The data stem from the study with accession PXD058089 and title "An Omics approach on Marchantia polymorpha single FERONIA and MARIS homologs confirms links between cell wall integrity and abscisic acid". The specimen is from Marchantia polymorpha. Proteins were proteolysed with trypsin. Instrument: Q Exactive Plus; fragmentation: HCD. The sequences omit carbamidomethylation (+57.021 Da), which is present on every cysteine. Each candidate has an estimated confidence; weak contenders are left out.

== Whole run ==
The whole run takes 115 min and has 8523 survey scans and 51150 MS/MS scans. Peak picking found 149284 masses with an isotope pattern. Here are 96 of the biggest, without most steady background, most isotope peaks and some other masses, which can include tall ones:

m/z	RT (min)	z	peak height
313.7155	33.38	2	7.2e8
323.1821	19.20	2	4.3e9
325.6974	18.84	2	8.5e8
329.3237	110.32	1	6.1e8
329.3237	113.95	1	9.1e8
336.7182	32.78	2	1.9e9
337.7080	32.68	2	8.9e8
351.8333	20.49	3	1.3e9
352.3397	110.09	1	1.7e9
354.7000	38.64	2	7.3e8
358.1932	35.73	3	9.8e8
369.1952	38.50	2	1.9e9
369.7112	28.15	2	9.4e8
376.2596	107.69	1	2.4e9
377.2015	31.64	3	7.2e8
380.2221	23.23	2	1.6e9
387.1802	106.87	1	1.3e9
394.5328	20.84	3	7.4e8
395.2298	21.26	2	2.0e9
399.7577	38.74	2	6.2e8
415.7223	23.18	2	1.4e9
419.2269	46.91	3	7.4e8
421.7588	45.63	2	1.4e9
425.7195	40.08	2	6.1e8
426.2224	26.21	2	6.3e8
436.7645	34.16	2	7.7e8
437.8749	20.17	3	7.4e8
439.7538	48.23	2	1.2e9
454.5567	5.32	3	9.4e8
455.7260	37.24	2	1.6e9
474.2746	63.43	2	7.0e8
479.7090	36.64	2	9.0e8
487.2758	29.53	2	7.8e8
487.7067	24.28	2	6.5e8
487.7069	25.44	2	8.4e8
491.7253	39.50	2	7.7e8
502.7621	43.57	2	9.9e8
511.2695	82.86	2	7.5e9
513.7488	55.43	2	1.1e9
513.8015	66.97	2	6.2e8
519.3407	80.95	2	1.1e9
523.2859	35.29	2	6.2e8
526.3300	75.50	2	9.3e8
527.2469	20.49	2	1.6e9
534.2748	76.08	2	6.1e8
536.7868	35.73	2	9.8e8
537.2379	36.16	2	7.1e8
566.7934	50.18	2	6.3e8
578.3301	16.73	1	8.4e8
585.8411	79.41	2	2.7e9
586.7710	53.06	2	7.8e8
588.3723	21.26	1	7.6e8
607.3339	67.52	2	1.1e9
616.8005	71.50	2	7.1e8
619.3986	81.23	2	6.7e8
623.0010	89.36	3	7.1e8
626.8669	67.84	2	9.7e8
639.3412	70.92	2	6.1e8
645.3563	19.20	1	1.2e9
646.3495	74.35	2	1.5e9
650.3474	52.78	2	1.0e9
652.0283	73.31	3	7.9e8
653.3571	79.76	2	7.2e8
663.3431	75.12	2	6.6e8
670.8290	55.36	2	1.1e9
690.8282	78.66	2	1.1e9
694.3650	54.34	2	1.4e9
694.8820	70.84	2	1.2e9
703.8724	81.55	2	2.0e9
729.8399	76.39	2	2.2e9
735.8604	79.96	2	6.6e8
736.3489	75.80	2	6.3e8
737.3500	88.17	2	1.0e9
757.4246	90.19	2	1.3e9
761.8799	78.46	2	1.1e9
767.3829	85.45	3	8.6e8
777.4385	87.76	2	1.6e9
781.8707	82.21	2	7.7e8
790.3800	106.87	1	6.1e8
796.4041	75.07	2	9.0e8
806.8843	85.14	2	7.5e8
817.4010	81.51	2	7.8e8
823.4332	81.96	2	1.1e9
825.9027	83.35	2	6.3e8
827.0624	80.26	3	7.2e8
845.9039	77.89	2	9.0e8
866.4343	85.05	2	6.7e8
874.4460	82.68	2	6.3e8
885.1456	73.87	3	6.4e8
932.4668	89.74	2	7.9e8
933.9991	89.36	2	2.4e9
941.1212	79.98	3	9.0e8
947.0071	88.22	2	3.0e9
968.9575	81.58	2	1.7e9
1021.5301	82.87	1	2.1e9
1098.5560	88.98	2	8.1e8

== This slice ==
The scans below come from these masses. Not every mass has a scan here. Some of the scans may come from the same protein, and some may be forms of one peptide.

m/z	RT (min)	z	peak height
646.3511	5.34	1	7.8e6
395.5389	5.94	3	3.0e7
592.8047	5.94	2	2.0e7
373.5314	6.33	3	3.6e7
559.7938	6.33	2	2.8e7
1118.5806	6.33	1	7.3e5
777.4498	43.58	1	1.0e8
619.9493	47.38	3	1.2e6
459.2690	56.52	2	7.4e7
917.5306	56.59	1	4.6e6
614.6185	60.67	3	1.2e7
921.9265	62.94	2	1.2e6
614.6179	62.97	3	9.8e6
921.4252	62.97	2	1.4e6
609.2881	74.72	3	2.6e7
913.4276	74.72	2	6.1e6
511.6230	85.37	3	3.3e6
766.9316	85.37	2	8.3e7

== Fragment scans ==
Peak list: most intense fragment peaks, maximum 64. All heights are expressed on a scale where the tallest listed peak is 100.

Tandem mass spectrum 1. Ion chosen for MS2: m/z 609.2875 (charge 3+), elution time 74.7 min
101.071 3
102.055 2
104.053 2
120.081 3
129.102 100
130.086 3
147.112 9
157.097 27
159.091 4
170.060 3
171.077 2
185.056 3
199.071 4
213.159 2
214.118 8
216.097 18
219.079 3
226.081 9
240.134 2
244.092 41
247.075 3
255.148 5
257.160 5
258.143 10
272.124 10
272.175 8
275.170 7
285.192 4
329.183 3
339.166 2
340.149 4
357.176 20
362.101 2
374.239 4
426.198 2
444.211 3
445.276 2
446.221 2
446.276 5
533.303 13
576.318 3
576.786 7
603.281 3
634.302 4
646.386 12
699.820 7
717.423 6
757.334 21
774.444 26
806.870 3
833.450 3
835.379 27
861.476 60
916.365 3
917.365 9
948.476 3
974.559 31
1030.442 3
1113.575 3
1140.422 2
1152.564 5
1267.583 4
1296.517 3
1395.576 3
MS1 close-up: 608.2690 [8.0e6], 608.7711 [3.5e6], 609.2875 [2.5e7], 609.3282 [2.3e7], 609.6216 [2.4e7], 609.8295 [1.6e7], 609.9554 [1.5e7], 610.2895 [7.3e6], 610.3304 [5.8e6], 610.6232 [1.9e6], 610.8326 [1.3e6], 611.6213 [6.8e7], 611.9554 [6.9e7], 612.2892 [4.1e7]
Leading candidate: GVGVDMDGFDKEMAVQK
Estimated confidence: 0.99
Competing matches: none close
Source protein: Probable alanine--tRNA ligase, chloroplastic (AXG93_1864s1150, A0A176WPA5)
Peak assignments: 129.102 a2 | 157.097 b2 | 835.379 y15²⁺ | 757.334 y13²⁺ | 272.124 int GVD | 258.143 y2-NH3 | 147.112 y1 | 214.118 b3 | 576.786 y10²⁺ | 699.820 y12²⁺ | 275.170 y2 | 257.160 y2-H2O | 1152.564 y10 | 374.239 y3 | 634.302 y11²⁺ | 1267.583 y11 | 219.079 int DM-CO | 603.281 p-H2O³⁺ | 120.081 immonium F | 576.318 y5 | 806.870 y14²⁺ | 130.086 y1-NH3 | 948.476 y8 | 101.071 immonium Q | 247.075 int DM | 833.450 y7 | 104.053 immonium M | 445.276 y4 | 362.101 int DMD | 102.055 immonium E

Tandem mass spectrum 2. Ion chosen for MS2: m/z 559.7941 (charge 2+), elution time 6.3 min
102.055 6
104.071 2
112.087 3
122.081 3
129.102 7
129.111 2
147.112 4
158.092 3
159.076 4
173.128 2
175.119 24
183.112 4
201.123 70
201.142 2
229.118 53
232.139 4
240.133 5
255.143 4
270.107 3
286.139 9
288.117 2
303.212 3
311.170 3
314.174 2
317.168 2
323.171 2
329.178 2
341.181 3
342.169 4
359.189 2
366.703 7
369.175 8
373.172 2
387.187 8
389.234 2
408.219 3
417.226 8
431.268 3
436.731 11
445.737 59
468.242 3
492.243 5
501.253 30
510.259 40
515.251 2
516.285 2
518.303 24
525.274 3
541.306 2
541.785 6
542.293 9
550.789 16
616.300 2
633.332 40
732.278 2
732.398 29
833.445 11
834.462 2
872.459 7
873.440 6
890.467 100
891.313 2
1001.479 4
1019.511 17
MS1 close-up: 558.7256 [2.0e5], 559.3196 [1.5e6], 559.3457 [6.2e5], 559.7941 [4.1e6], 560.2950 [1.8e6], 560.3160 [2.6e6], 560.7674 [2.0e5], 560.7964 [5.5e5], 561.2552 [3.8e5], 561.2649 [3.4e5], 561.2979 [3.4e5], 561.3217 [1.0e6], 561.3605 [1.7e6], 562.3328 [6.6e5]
Leading candidate: VEGTVDSQKR
Estimated confidence: 0.99
Competing matches: none close
Source protein: Probable alanine--tRNA ligase, chloroplastic (AXG93_1864s1150, A0A176WPA5)
Peak assignments: 890.467 y8 | 201.123 a2 | 445.737 y8²⁺ | 229.118 b2 | 510.259 y9²⁺ | 633.332 y5 | 501.253 y9-H2O²⁺ | 732.398 y6 | 175.119 y1 | 518.303 y4 | 1019.511 y9 | 550.789 p-H2O²⁺ | 833.445 y7 | 436.731 y8-H2O²⁺ | 286.139 b3 | 369.175 b4-H2O | 387.187 b4 | 417.226 y7²⁺ | 872.459 y8-H2O | 366.703 y6²⁺ | 873.440 y8-NH3 | 102.055 immonium E | 159.076 int GT | 158.092 y1-NH3 | 408.219 y7-H2O²⁺ | 303.212 y2 | 468.242 b5-H2O | 270.107 int EGT-H2O | 431.268 y3 | 112.087 immonium R-NH3 | 288.117 int EGT | 317.168 y5²⁺ | 616.300 y5-NH3 | 373.172 int GTVD | 359.189 a4

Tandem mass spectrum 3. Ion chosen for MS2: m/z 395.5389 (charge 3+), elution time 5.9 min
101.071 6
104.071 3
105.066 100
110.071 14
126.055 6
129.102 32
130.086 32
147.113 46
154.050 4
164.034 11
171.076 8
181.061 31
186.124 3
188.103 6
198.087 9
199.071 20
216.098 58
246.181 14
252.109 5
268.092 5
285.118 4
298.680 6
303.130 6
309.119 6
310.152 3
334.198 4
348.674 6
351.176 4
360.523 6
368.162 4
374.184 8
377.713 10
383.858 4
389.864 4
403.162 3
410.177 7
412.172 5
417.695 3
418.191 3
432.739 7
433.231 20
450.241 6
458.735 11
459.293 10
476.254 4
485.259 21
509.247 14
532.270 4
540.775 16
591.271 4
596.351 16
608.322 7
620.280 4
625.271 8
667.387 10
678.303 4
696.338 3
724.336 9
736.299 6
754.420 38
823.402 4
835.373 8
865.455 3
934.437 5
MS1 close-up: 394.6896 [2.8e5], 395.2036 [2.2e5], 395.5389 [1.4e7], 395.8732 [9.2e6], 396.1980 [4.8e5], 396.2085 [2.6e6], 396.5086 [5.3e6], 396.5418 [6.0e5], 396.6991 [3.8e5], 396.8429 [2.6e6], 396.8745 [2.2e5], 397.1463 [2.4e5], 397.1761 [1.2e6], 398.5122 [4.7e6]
Leading candidate: SQSQSAHNVVK
Estimated confidence: 0.99
Competing matches: none close
Source protein: Probable alanine--tRNA ligase, chloroplastic (AXG93_1864s1150, A0A176WPA5)
Peak assignments: 216.098 b2 | 147.113 y1 | 754.420 y7 | 129.102 y1-H2O | 130.086 y1-NH3 | 485.259 y9²⁺ | 199.071 b2-NH3 | 433.231 y8-NH3²⁺ | 540.775 y10-NH3²⁺ | 596.351 y5 | 246.181 y2 | 110.071 immonium H | 667.387 y6 | 459.293 y4 | 377.713 y7²⁺ | 198.087 b2-H2O | 410.177 int SAHN | 432.739 y8-H2O²⁺ | 303.130 b3 | 188.103 a2 | 101.071 immonium Q | 298.680 y5²⁺ | 252.109 int HN | 412.172 b8-NH3²⁺ | 351.176 int HNV | 476.254 y9-H2O²⁺ | 285.118 b3-H2O | 334.198 y6²⁺ | 389.864 p-NH3³⁺ | 865.455 y8-NH3

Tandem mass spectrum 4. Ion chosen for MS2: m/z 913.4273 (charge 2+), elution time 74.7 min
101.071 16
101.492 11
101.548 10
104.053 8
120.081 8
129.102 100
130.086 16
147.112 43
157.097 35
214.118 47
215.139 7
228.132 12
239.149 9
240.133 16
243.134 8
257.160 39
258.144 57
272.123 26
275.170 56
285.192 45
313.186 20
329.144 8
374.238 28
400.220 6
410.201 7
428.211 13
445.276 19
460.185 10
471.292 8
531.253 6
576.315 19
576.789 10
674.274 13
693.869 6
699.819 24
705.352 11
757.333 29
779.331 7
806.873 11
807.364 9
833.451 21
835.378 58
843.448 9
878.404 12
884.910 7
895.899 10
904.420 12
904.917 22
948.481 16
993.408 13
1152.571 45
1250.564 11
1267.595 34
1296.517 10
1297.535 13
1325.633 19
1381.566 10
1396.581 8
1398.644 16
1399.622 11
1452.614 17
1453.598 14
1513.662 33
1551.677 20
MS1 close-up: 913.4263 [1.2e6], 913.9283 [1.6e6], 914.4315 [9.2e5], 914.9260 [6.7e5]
Same neutral mass as scan 1, in a different charge state and at about the same time. Shared peaks include that scan's y8, y10, y10²⁺, y11, y12²⁺, y13²⁺, y14²⁺ and y15²⁺.
Leading candidate: GVGVDMDGFDKEMAVQK
Estimated confidence: 0.99
Competing matches: none close
Source protein: Probable alanine--tRNA ligase, chloroplastic (AXG93_1864s1150, A0A176WPA5)
Peak assignments: 129.102 a2 | 835.378 y15²⁺ | 258.144 y2-NH3 | 275.170 y2 | 214.118 b3 | 285.192 a4 | 1152.571 y10 | 147.112 y1 | 257.160 y2-H2O | 157.097 b2 | 1267.595 y11 | 1513.662 y13 | 757.333 y13²⁺ | 374.238 y3 | 272.123 int GVD | 699.819 y12²⁺ | 904.917 p-NH3²⁺ | 833.451 y7 | 313.186 b4 | 1551.677 b15 | 576.315 y5 | 445.276 y4 | 1452.614 b14 | 948.481 y8 | 1398.644 y12 | 130.086 y1-NH3 | 101.071 immonium Q | 674.274 b7 | 428.211 b5 | 228.132 int VQ | 904.420 p-H2O²⁺ | 806.873 y14²⁺ | 1250.564 y11-NH3 | 705.352 y6 | 576.789 y10²⁺ | 1381.566 b13 | 120.081 immonium F | 104.053 immonium M | 410.201 b5-H2O | 884.910 y16²⁺ | 400.220 a5

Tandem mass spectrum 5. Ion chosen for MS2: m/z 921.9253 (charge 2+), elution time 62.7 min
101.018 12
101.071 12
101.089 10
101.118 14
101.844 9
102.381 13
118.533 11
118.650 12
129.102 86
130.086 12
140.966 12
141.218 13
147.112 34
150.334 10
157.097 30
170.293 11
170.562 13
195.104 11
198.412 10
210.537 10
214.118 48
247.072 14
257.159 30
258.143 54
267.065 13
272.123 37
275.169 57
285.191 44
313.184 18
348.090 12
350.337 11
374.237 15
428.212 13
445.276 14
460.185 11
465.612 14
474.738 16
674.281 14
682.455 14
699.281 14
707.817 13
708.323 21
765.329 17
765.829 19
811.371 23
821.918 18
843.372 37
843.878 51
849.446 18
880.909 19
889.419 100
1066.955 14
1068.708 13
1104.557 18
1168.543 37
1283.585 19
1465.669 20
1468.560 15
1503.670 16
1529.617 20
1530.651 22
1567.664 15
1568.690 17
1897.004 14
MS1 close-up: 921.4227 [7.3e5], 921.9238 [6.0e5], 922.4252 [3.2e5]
Leading candidate: GVGVDMDGFDKEM(+15.99)AVQK picked at isotope +1
Estimated confidence: 0.99
Competing matches: none close
Source protein: Probable alanine--tRNA ligase, chloroplastic (AXG93_1864s1150, A0A176WPA5)
Peak assignments: 889.419 p-CH4SO²⁺ | 129.102 a2 | 275.169 y2 | 258.143 y2-NH3 | 843.878 y15²⁺ 13C | 214.118 b3 | 285.191 a4 | 843.372 y15²⁺ | 272.123 int GVD | 147.112 y1 | 157.097 b2 | 257.159 y2-H2O | 811.371 y15-CH4SO²⁺ | 708.323 y12²⁺ 13C | 765.829 y13²⁺ 13C | 1283.585 y11 | 1104.557 y10-CH4SO | 849.446 y7 | 313.184 b4 | 765.329 y13²⁺ | 1503.670 b15-CH4SO | 374.237 y3 | 1567.664 b15 | 699.281 b13²⁺ | 445.276 y4 | 674.281 b7 | 707.817 y12²⁺ | 428.212 b5 | 130.086 y1-NH3 | 101.071 immonium Q

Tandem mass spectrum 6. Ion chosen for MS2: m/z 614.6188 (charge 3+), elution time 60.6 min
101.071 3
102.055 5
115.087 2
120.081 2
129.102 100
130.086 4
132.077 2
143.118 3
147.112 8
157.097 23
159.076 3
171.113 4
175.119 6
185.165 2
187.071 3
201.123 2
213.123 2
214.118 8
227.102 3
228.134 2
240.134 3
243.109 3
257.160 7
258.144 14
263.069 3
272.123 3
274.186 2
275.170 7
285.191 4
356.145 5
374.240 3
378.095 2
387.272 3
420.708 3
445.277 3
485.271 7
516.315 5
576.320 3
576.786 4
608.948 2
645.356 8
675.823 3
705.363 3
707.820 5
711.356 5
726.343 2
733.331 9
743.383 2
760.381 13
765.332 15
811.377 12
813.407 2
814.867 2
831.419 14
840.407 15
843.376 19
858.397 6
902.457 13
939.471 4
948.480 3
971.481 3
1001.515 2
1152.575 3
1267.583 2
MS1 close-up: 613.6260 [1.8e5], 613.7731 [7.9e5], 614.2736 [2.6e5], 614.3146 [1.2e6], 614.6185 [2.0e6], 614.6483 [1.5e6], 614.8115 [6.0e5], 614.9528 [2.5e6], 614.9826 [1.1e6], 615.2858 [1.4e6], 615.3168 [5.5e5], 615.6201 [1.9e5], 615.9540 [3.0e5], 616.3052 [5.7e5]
Against scan 1, this peptide measures about 15.99 Da heavier. The peaks in common include scan 1's y2, y3, y4, y5, y8, y10, y10²⁺ and y11. Shifted by that mass, divided by the ion's charge: scan 1's y12²⁺ to 707.820, y13²⁺ to 765.332, y14²⁺ to 814.867, y15²⁺ to 843.376.
Leading candidate: GVGVDM(+15.99)DGFDKEMAVQK
Estimated confidence: 0.99
Competing matches: none close
Source protein: Probable alanine--tRNA ligase, chloroplastic (AXG93_1864s1150, A0A176WPA5)
Peak assignments: 129.102 a2 | 157.097 b2 | 843.376 y15²⁺ | 765.332 y13²⁺ | 258.144 y2-NH3 | 811.377 y15-CH4SO²⁺ | 733.331 y13-CH4SO²⁺ | 214.118 b3 | 147.112 y1 | 257.160 y2-H2O | 275.170 y2 | 102.055 immonium E | 707.820 y12²⁺ | 576.786 y10²⁺ | 130.086 y1-NH3 | 171.113 int AV | 445.277 y4 | 143.118 int AV-CO | 263.069 int DM(+15.99) | 101.071 immonium Q | 675.823 y12-CH4SO²⁺ | 374.240 y3 | 576.320 y5 | 948.480 y8 | 272.123 int GVD | 1152.575 y10 | 705.363 y6 | 228.134 int VQ | 120.081 immonium F | 378.095 int DM(+15.99)D | 814.867 y14²⁺ | 608.948 p-NH3³⁺ | 1267.583 y11

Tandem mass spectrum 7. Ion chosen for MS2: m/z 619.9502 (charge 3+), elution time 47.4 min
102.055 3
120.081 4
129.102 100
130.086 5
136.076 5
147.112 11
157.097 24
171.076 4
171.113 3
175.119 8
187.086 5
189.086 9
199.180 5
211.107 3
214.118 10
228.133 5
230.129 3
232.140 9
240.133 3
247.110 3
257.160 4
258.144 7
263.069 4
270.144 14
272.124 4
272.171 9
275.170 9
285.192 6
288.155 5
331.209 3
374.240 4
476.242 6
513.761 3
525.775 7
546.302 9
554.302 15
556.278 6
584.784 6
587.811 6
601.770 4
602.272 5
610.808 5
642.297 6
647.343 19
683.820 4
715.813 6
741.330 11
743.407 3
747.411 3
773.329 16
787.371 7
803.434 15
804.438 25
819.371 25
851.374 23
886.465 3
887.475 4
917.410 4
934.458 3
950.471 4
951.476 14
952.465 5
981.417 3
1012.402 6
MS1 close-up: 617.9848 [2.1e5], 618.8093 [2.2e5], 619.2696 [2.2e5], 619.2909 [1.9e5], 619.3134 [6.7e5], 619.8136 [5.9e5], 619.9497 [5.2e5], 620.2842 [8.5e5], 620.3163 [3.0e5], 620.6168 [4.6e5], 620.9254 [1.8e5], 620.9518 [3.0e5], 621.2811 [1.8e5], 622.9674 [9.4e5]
Against scan 6, this peptide measures about 15.99 Da heavier. Shared peaks include that scan's b2, b3, y1, y2 and y3. Shifted by that mass, divided by the ion's charge: that scan's y10²⁺ to 584.784, y12²⁺ to 715.813, y13²⁺ to 773.329, y15²⁺ to 851.374.
Leading candidate: GVGVDM(+15.99)DGFDKEM(+15.99)AVQK
Estimated confidence: 0.99
Competing matches: none close
Source protein: Probable alanine--tRNA ligase, chloroplastic (AXG93_1864s1150, A0A176WPA5)
Peak assignments: 129.102 a2 | 819.371 y15-CH4SO²⁺ | 157.097 b2 | 851.374 y15²⁺ | 773.329 y13²⁺ | 147.112 y1 | 741.330 y13-CH4SO²⁺ | 214.118 b3 | 275.170 y2 | 258.144 y2-NH3 | 715.813 y12²⁺ | 556.278 y9²⁺ | 642.297 y11²⁺ | 584.784 y10²⁺ | 130.086 y1-NH3 | 228.133 int VQ | 120.081 immonium F | 683.820 y12-CH4SO²⁺ | 257.160 y2-H2O | 272.124 int GVD | 263.069 int DM(+15.99) | 374.240 y3 | 171.113 int AV | 102.055 immonium E
Likely also present: STVM(+15.99)GVTSQVGR/2 at m/z 619.31, with 175.119 y1 | 189.086 b2 | 232.140 y2 | 288.155 b3 | 331.209 y3 | 647.343 y6 | 803.434 y8 | 950.471 y9

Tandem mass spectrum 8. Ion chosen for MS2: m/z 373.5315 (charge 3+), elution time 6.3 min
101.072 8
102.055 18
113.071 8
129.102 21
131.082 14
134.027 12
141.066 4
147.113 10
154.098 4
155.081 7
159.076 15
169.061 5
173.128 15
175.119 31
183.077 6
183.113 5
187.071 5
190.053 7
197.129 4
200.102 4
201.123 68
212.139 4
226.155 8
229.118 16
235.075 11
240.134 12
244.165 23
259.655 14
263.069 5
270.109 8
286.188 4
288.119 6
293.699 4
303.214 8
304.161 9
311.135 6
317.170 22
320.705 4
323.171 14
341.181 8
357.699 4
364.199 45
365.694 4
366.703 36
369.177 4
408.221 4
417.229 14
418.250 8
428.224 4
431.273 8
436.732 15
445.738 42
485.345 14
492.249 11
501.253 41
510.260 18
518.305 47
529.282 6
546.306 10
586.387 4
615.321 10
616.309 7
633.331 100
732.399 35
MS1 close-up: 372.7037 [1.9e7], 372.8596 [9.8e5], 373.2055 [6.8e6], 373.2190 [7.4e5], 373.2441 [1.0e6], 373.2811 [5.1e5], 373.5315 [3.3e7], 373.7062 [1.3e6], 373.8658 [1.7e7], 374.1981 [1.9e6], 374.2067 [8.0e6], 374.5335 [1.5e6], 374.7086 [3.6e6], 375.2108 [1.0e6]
Same neutral mass as scan 2, in a different charge state and at about the same time. Recurring here: that scan's y4, y5, y5²⁺, y6, y6²⁺, y7²⁺, y8²⁺ and y9²⁺.
Leading candidate: VEGTVDSQKR
Estimated confidence: 0.99
Competing matches: none close
Source protein: Probable alanine--tRNA ligase, chloroplastic (AXG93_1864s1150, A0A176WPA5)
Peak assignments: 633.331 y5 | 201.123 a2 | 518.305 y4 | 445.738 y8²⁺ | 501.253 y9-H2O²⁺ | 366.703 y6²⁺ | 732.399 y6 | 175.119 y1 | 317.170 y5²⁺ | 102.055 immonium E | 510.260 y9²⁺ | 229.118 b2 | 159.076 int GT | 436.732 y8-H2O²⁺ | 259.655 y4²⁺ | 417.229 y7²⁺ | 131.082 int GT-CO | 615.321 y5-H2O | 303.214 y2 | 431.273 y3 | 101.072 immonium Q | 270.109 int EGT-H2O | 616.309 y5-NH3 | 288.119 int EGT | 169.061 int EG-H2O | 187.071 int EG | 408.221 y7-H2O²⁺ | 141.066 int GT-H2O | 357.699 y6-H2O²⁺ | 369.177 b4-H2O | 286.188 y2-NH3

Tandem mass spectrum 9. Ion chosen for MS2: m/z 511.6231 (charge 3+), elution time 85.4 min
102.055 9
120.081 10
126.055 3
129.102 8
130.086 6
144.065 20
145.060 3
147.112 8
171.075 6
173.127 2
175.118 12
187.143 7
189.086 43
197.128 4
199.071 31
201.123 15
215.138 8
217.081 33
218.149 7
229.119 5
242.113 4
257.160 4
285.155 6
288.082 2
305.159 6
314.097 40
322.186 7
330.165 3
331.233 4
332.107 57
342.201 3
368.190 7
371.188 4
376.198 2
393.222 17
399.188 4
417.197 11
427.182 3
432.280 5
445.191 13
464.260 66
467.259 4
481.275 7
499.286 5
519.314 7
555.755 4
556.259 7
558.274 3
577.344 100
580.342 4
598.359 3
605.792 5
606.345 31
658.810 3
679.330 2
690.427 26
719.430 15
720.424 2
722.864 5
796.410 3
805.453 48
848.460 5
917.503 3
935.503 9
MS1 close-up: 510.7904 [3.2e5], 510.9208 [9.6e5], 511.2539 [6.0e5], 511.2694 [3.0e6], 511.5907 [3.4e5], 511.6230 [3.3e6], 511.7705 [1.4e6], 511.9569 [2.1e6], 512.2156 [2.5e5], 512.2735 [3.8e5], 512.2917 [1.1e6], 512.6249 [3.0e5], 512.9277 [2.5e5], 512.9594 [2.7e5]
Leading candidate: LTVGGAVSELSSTIAK
Estimated confidence: 0.99
Competing matches: none close
Source protein: Probable alanine--tRNA ligase, chloroplastic (AXG93_1864s1150, A0A176WPA5)
Peak assignments: 606.345 y6 | 201.123 y2-NH3 | 719.430 y7 | 935.503 y9 | 102.055 immonium E | 129.102 y1-H2O | 215.138 b2 | 147.112 y1 | 519.314 y5 | 187.143 a2 | 481.275 b6-H2O | 218.149 y2 | 130.086 y1-NH3 | 848.460 y8 | 432.280 y4 | 499.286 b6 | 580.342 b7-H2O | 331.233 y3 | 197.128 b2-H2O | 796.410 b9-H2O | 598.359 b7 | 917.503 y9-H2O
Likely also present: DTDILAAFR/2 at m/z 511.27, with 175.118 y1 | 217.081 b2 | 322.186 y2 | 332.107 b3 | 393.222 y3 | 445.191 b4 | 464.260 y4 | 558.274 b5 | 577.344 y5 | 690.427 y6 | 805.453 y7

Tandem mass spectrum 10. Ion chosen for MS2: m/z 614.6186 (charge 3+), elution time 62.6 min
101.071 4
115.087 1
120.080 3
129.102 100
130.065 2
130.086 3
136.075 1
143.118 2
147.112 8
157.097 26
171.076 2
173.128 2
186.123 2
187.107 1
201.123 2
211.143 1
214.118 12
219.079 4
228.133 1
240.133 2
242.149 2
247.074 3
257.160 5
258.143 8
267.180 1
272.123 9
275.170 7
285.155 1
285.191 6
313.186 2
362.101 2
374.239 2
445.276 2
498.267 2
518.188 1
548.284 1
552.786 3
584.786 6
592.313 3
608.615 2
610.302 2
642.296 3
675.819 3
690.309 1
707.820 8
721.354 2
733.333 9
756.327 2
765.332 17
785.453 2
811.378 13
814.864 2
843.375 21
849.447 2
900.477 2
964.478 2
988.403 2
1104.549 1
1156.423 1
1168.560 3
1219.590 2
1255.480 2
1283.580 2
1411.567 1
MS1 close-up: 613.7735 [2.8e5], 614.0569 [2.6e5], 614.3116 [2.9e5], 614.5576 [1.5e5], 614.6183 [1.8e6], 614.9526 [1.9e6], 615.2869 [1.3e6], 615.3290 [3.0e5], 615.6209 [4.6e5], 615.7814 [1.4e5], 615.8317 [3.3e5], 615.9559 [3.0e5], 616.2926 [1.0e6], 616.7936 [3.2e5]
The same precursor as scan 6, but 2 min later. A modification may sit on another residue here, which would move the fragments between the two sites. Recurring here: that scan's y1, y2, y3, y4, y12²⁺, y13²⁺, y14²⁺ and y15²⁺.
Leading candidate: GVGVDMDGFDKEM(+15.99)AVQK
Estimated confidence: 0.99
Competing matches: none close
Source protein: Probable alanine--tRNA ligase, chloroplastic (AXG93_1864s1150, A0A176WPA5)
Peak assignments: 129.102 a2 | 157.097 b2 | 843.375 y15²⁺ | 765.332 y13²⁺ | 811.378 y15-CH4SO²⁺ | 214.118 b3 | 733.333 y13-CH4SO²⁺ | 272.123 int GVD | 258.143 y2-NH3 | 707.820 y12²⁺ | 147.112 y1 | 275.170 y2 | 584.786 y10²⁺ | 285.191 a4 | 257.160 y2-H2O | 219.079 int M(+15.99)A | 101.071 immonium Q | 642.296 y11²⁺ | 120.080 immonium F | 552.786 y10-CH4SO²⁺ | 1168.560 y10 | 130.086 y1-NH3 | 247.074 int DM | 675.819 y12-CH4SO²⁺ | 592.313 y5 | 1283.580 y11 | 362.101 int DMD | 964.478 y8 | 721.354 y6 | 186.123 a3 | 610.302 y11-CH4SO²⁺ | 814.864 y14²⁺ | 608.615 p-H2O³⁺ | 849.447 y7 | 313.186 b4 | 1219.590 y11-CH4SO | 900.477 y8-CH4SO | 756.327 y13-H2O²⁺ | 374.239 y3 | 785.453 y7-CH4SO | 445.276 y4 | 228.133 int VQ

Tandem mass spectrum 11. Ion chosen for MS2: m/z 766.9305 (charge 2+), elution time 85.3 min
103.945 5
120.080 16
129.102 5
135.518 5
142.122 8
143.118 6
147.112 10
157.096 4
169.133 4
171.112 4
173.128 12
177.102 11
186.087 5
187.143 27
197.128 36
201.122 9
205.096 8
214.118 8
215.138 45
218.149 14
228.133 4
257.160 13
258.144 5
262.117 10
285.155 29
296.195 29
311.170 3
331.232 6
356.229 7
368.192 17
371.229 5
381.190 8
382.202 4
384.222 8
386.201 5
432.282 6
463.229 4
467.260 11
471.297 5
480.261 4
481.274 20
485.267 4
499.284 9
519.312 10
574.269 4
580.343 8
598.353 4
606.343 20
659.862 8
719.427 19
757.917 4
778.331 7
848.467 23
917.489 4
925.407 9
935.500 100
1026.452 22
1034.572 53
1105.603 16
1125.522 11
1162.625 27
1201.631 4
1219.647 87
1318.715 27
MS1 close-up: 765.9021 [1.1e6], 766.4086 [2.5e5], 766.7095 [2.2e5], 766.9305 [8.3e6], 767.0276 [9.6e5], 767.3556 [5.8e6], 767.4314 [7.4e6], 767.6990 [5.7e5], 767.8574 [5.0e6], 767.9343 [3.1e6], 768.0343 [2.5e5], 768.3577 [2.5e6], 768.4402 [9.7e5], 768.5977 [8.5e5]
Same neutral mass as scan 9, in a different charge state and at about the same time. Recurring here: scan 9's y2, y3, y4, y5, y6, y7, y8 and y9.
Leading candidate: LTVGGAVSELSSTIAK
Estimated confidence: 0.99
Competing matches: none close
Source protein: Probable alanine--tRNA ligase, chloroplastic (AXG93_1864s1150, A0A176WPA5)
Peak assignments: 935.500 y9 | 1219.647 y13 | 1034.572 y10 | 215.138 b2 | 197.128 b2-H2O | 285.155 int VGGA | 296.195 b3-H2O | 1162.625 y12 | 187.143 a2 | 1318.715 y14 | 848.467 y8 | 606.343 y6 | 481.274 b6-H2O | 719.427 y7 | 1105.603 y11 | 218.149 y2 | 519.312 y5 | 147.112 y1 | 201.122 y2-NH3 | 499.284 b6 | 580.343 b7-H2O | 214.118 int VGG | 659.862 y14²⁺ | 432.282 y4 | 331.232 y3 | 143.118 int AV-CO | 186.087 int GGA | 258.144 int TVG | 371.229 b4 | 129.102 y1-H2O | 171.112 int AV | 228.133 int GAV | 157.096 int VG | 917.489 y9-H2O | 1201.631 y13-H2O | 598.353 b7 | 757.917 p-H2O²⁺
Likely also present: GFGFVTFADENAMK/2 at m/z 767.36, with 205.096 b2 | 262.117 b3 | 463.229 y4 | 778.331 y7 | 925.407 y8 | 1026.452 y9 | 1125.522 y10

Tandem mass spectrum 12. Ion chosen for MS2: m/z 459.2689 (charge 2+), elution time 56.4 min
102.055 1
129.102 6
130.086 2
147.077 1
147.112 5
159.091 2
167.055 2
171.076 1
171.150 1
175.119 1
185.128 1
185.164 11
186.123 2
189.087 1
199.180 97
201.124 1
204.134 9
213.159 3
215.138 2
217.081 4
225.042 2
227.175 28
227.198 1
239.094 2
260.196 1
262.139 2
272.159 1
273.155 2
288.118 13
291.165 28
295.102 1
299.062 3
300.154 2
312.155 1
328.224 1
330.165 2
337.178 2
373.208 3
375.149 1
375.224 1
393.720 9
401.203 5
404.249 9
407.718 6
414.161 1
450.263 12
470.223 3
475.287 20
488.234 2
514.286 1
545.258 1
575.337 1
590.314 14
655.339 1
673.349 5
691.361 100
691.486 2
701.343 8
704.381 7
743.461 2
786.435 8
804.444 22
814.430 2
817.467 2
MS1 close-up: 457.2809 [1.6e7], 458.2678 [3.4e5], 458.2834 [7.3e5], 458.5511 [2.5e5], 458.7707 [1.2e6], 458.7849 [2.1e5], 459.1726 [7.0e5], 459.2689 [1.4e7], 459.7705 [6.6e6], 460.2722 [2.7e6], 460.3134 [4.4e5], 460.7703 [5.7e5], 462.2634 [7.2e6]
Leading candidate: LLTDALSGK
Estimated confidence: 0.99
Competing matches: none close
Source protein: Probable alanine--tRNA ligase, chloroplastic (AXG93_1864s1150, A0A176WPA5)
Peak assignments: 691.361 y7 | 199.180 a2 | 227.175 b2 | 291.165 y3 | 804.444 y8 | 475.287 y5 | 590.314 y6 | 288.118 int TDA | 450.263 p-H2O²⁺ | 393.720 y8-H2O²⁺ | 404.249 y4 | 204.134 y2 | 786.435 y8-H2O | 129.102 y1-H2O | 147.112 y1 | 673.349 y7-H2O | 401.203 int LTDA | 217.081 int TD | 130.086 y1-NH3 | 273.155 y3-H2O | 215.138 int LT | 300.154 int DAL | 337.178 y7-H2O²⁺ | 330.165 int LTD | 186.123 y2-H2O | 328.224 b3 | 185.128 int AL | 201.124 int LS | 189.087 int TD-CO | 272.159 int ALS | 312.155 int LTD-H2O | 514.286 b5

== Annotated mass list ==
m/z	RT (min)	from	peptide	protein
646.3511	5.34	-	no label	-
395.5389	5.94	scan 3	SQSQSAHNVVK	Probable alanine--tRNA ligase, chloroplastic (A0A176WPA5)
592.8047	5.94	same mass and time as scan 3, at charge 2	SQSQSAHNVVK	Probable alanine--tRNA ligase, chloroplastic (A0A176WPA5)
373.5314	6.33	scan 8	VEGTVDSQKR	Probable alanine--tRNA ligase, chloroplastic (A0A176WPA5)
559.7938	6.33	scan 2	VEGTVDSQKR	Probable alanine--tRNA ligase, chloroplastic (A0A176WPA5)
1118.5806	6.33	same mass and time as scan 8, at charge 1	VEGTVDSQKR	Probable alanine--tRNA ligase, chloroplastic (A0A176WPA5)
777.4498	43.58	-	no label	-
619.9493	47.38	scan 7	GVGVDM(+15.99)DGFDKEM(+15.99)AVQK	Probable alanine--tRNA ligase, chloroplastic (A0A176WPA5)
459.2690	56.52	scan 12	LLTDALSGK	Probable alanine--tRNA ligase, chloroplastic (A0A176WPA5)
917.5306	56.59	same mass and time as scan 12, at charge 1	LLTDALSGK	Probable alanine--tRNA ligase, chloroplastic (A0A176WPA5)
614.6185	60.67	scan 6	GVGVDM(+15.99)DGFDKEMAVQK	Probable alanine--tRNA ligase, chloroplastic (A0A176WPA5)
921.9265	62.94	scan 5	GVGVDMDGFDKEM(+15.99)AVQK picked at isotope +1	Probable alanine--tRNA ligase, chloroplastic (A0A176WPA5)
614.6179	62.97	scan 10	GVGVDMDGFDKEM(+15.99)AVQK	Probable alanine--tRNA ligase, chloroplastic (A0A176WPA5)
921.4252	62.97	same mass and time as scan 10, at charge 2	GVGVDMDGFDKEM(+15.99)AVQK	Probable alanine--tRNA ligase, chloroplastic (A0A176WPA5)
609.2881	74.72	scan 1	GVGVDMDGFDKEMAVQK	Probable alanine--tRNA ligase, chloroplastic (A0A176WPA5)
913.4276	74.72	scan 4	GVGVDMDGFDKEMAVQK	Probable alanine--tRNA ligase, chloroplastic (A0A176WPA5)
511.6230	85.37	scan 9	LTVGGAVSELSSTIAK	Probable alanine--tRNA ligase, chloroplastic (A0A176WPA5)
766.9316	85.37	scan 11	LTVGGAVSELSSTIAK	Probable alanine--tRNA ligase, chloroplastic (A0A176WPA5)

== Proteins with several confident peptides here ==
- Scans 1, 2, 3, 4, 5, 6, 7, 8, 9, 10, 11 and 12: 5 peptides of Probable alanine--tRNA ligase, chloroplastic (AXG93_1864s1150, A0A176WPA5). These scans cover residues 461-469, 506-549 and 648-657 of its 984 residues.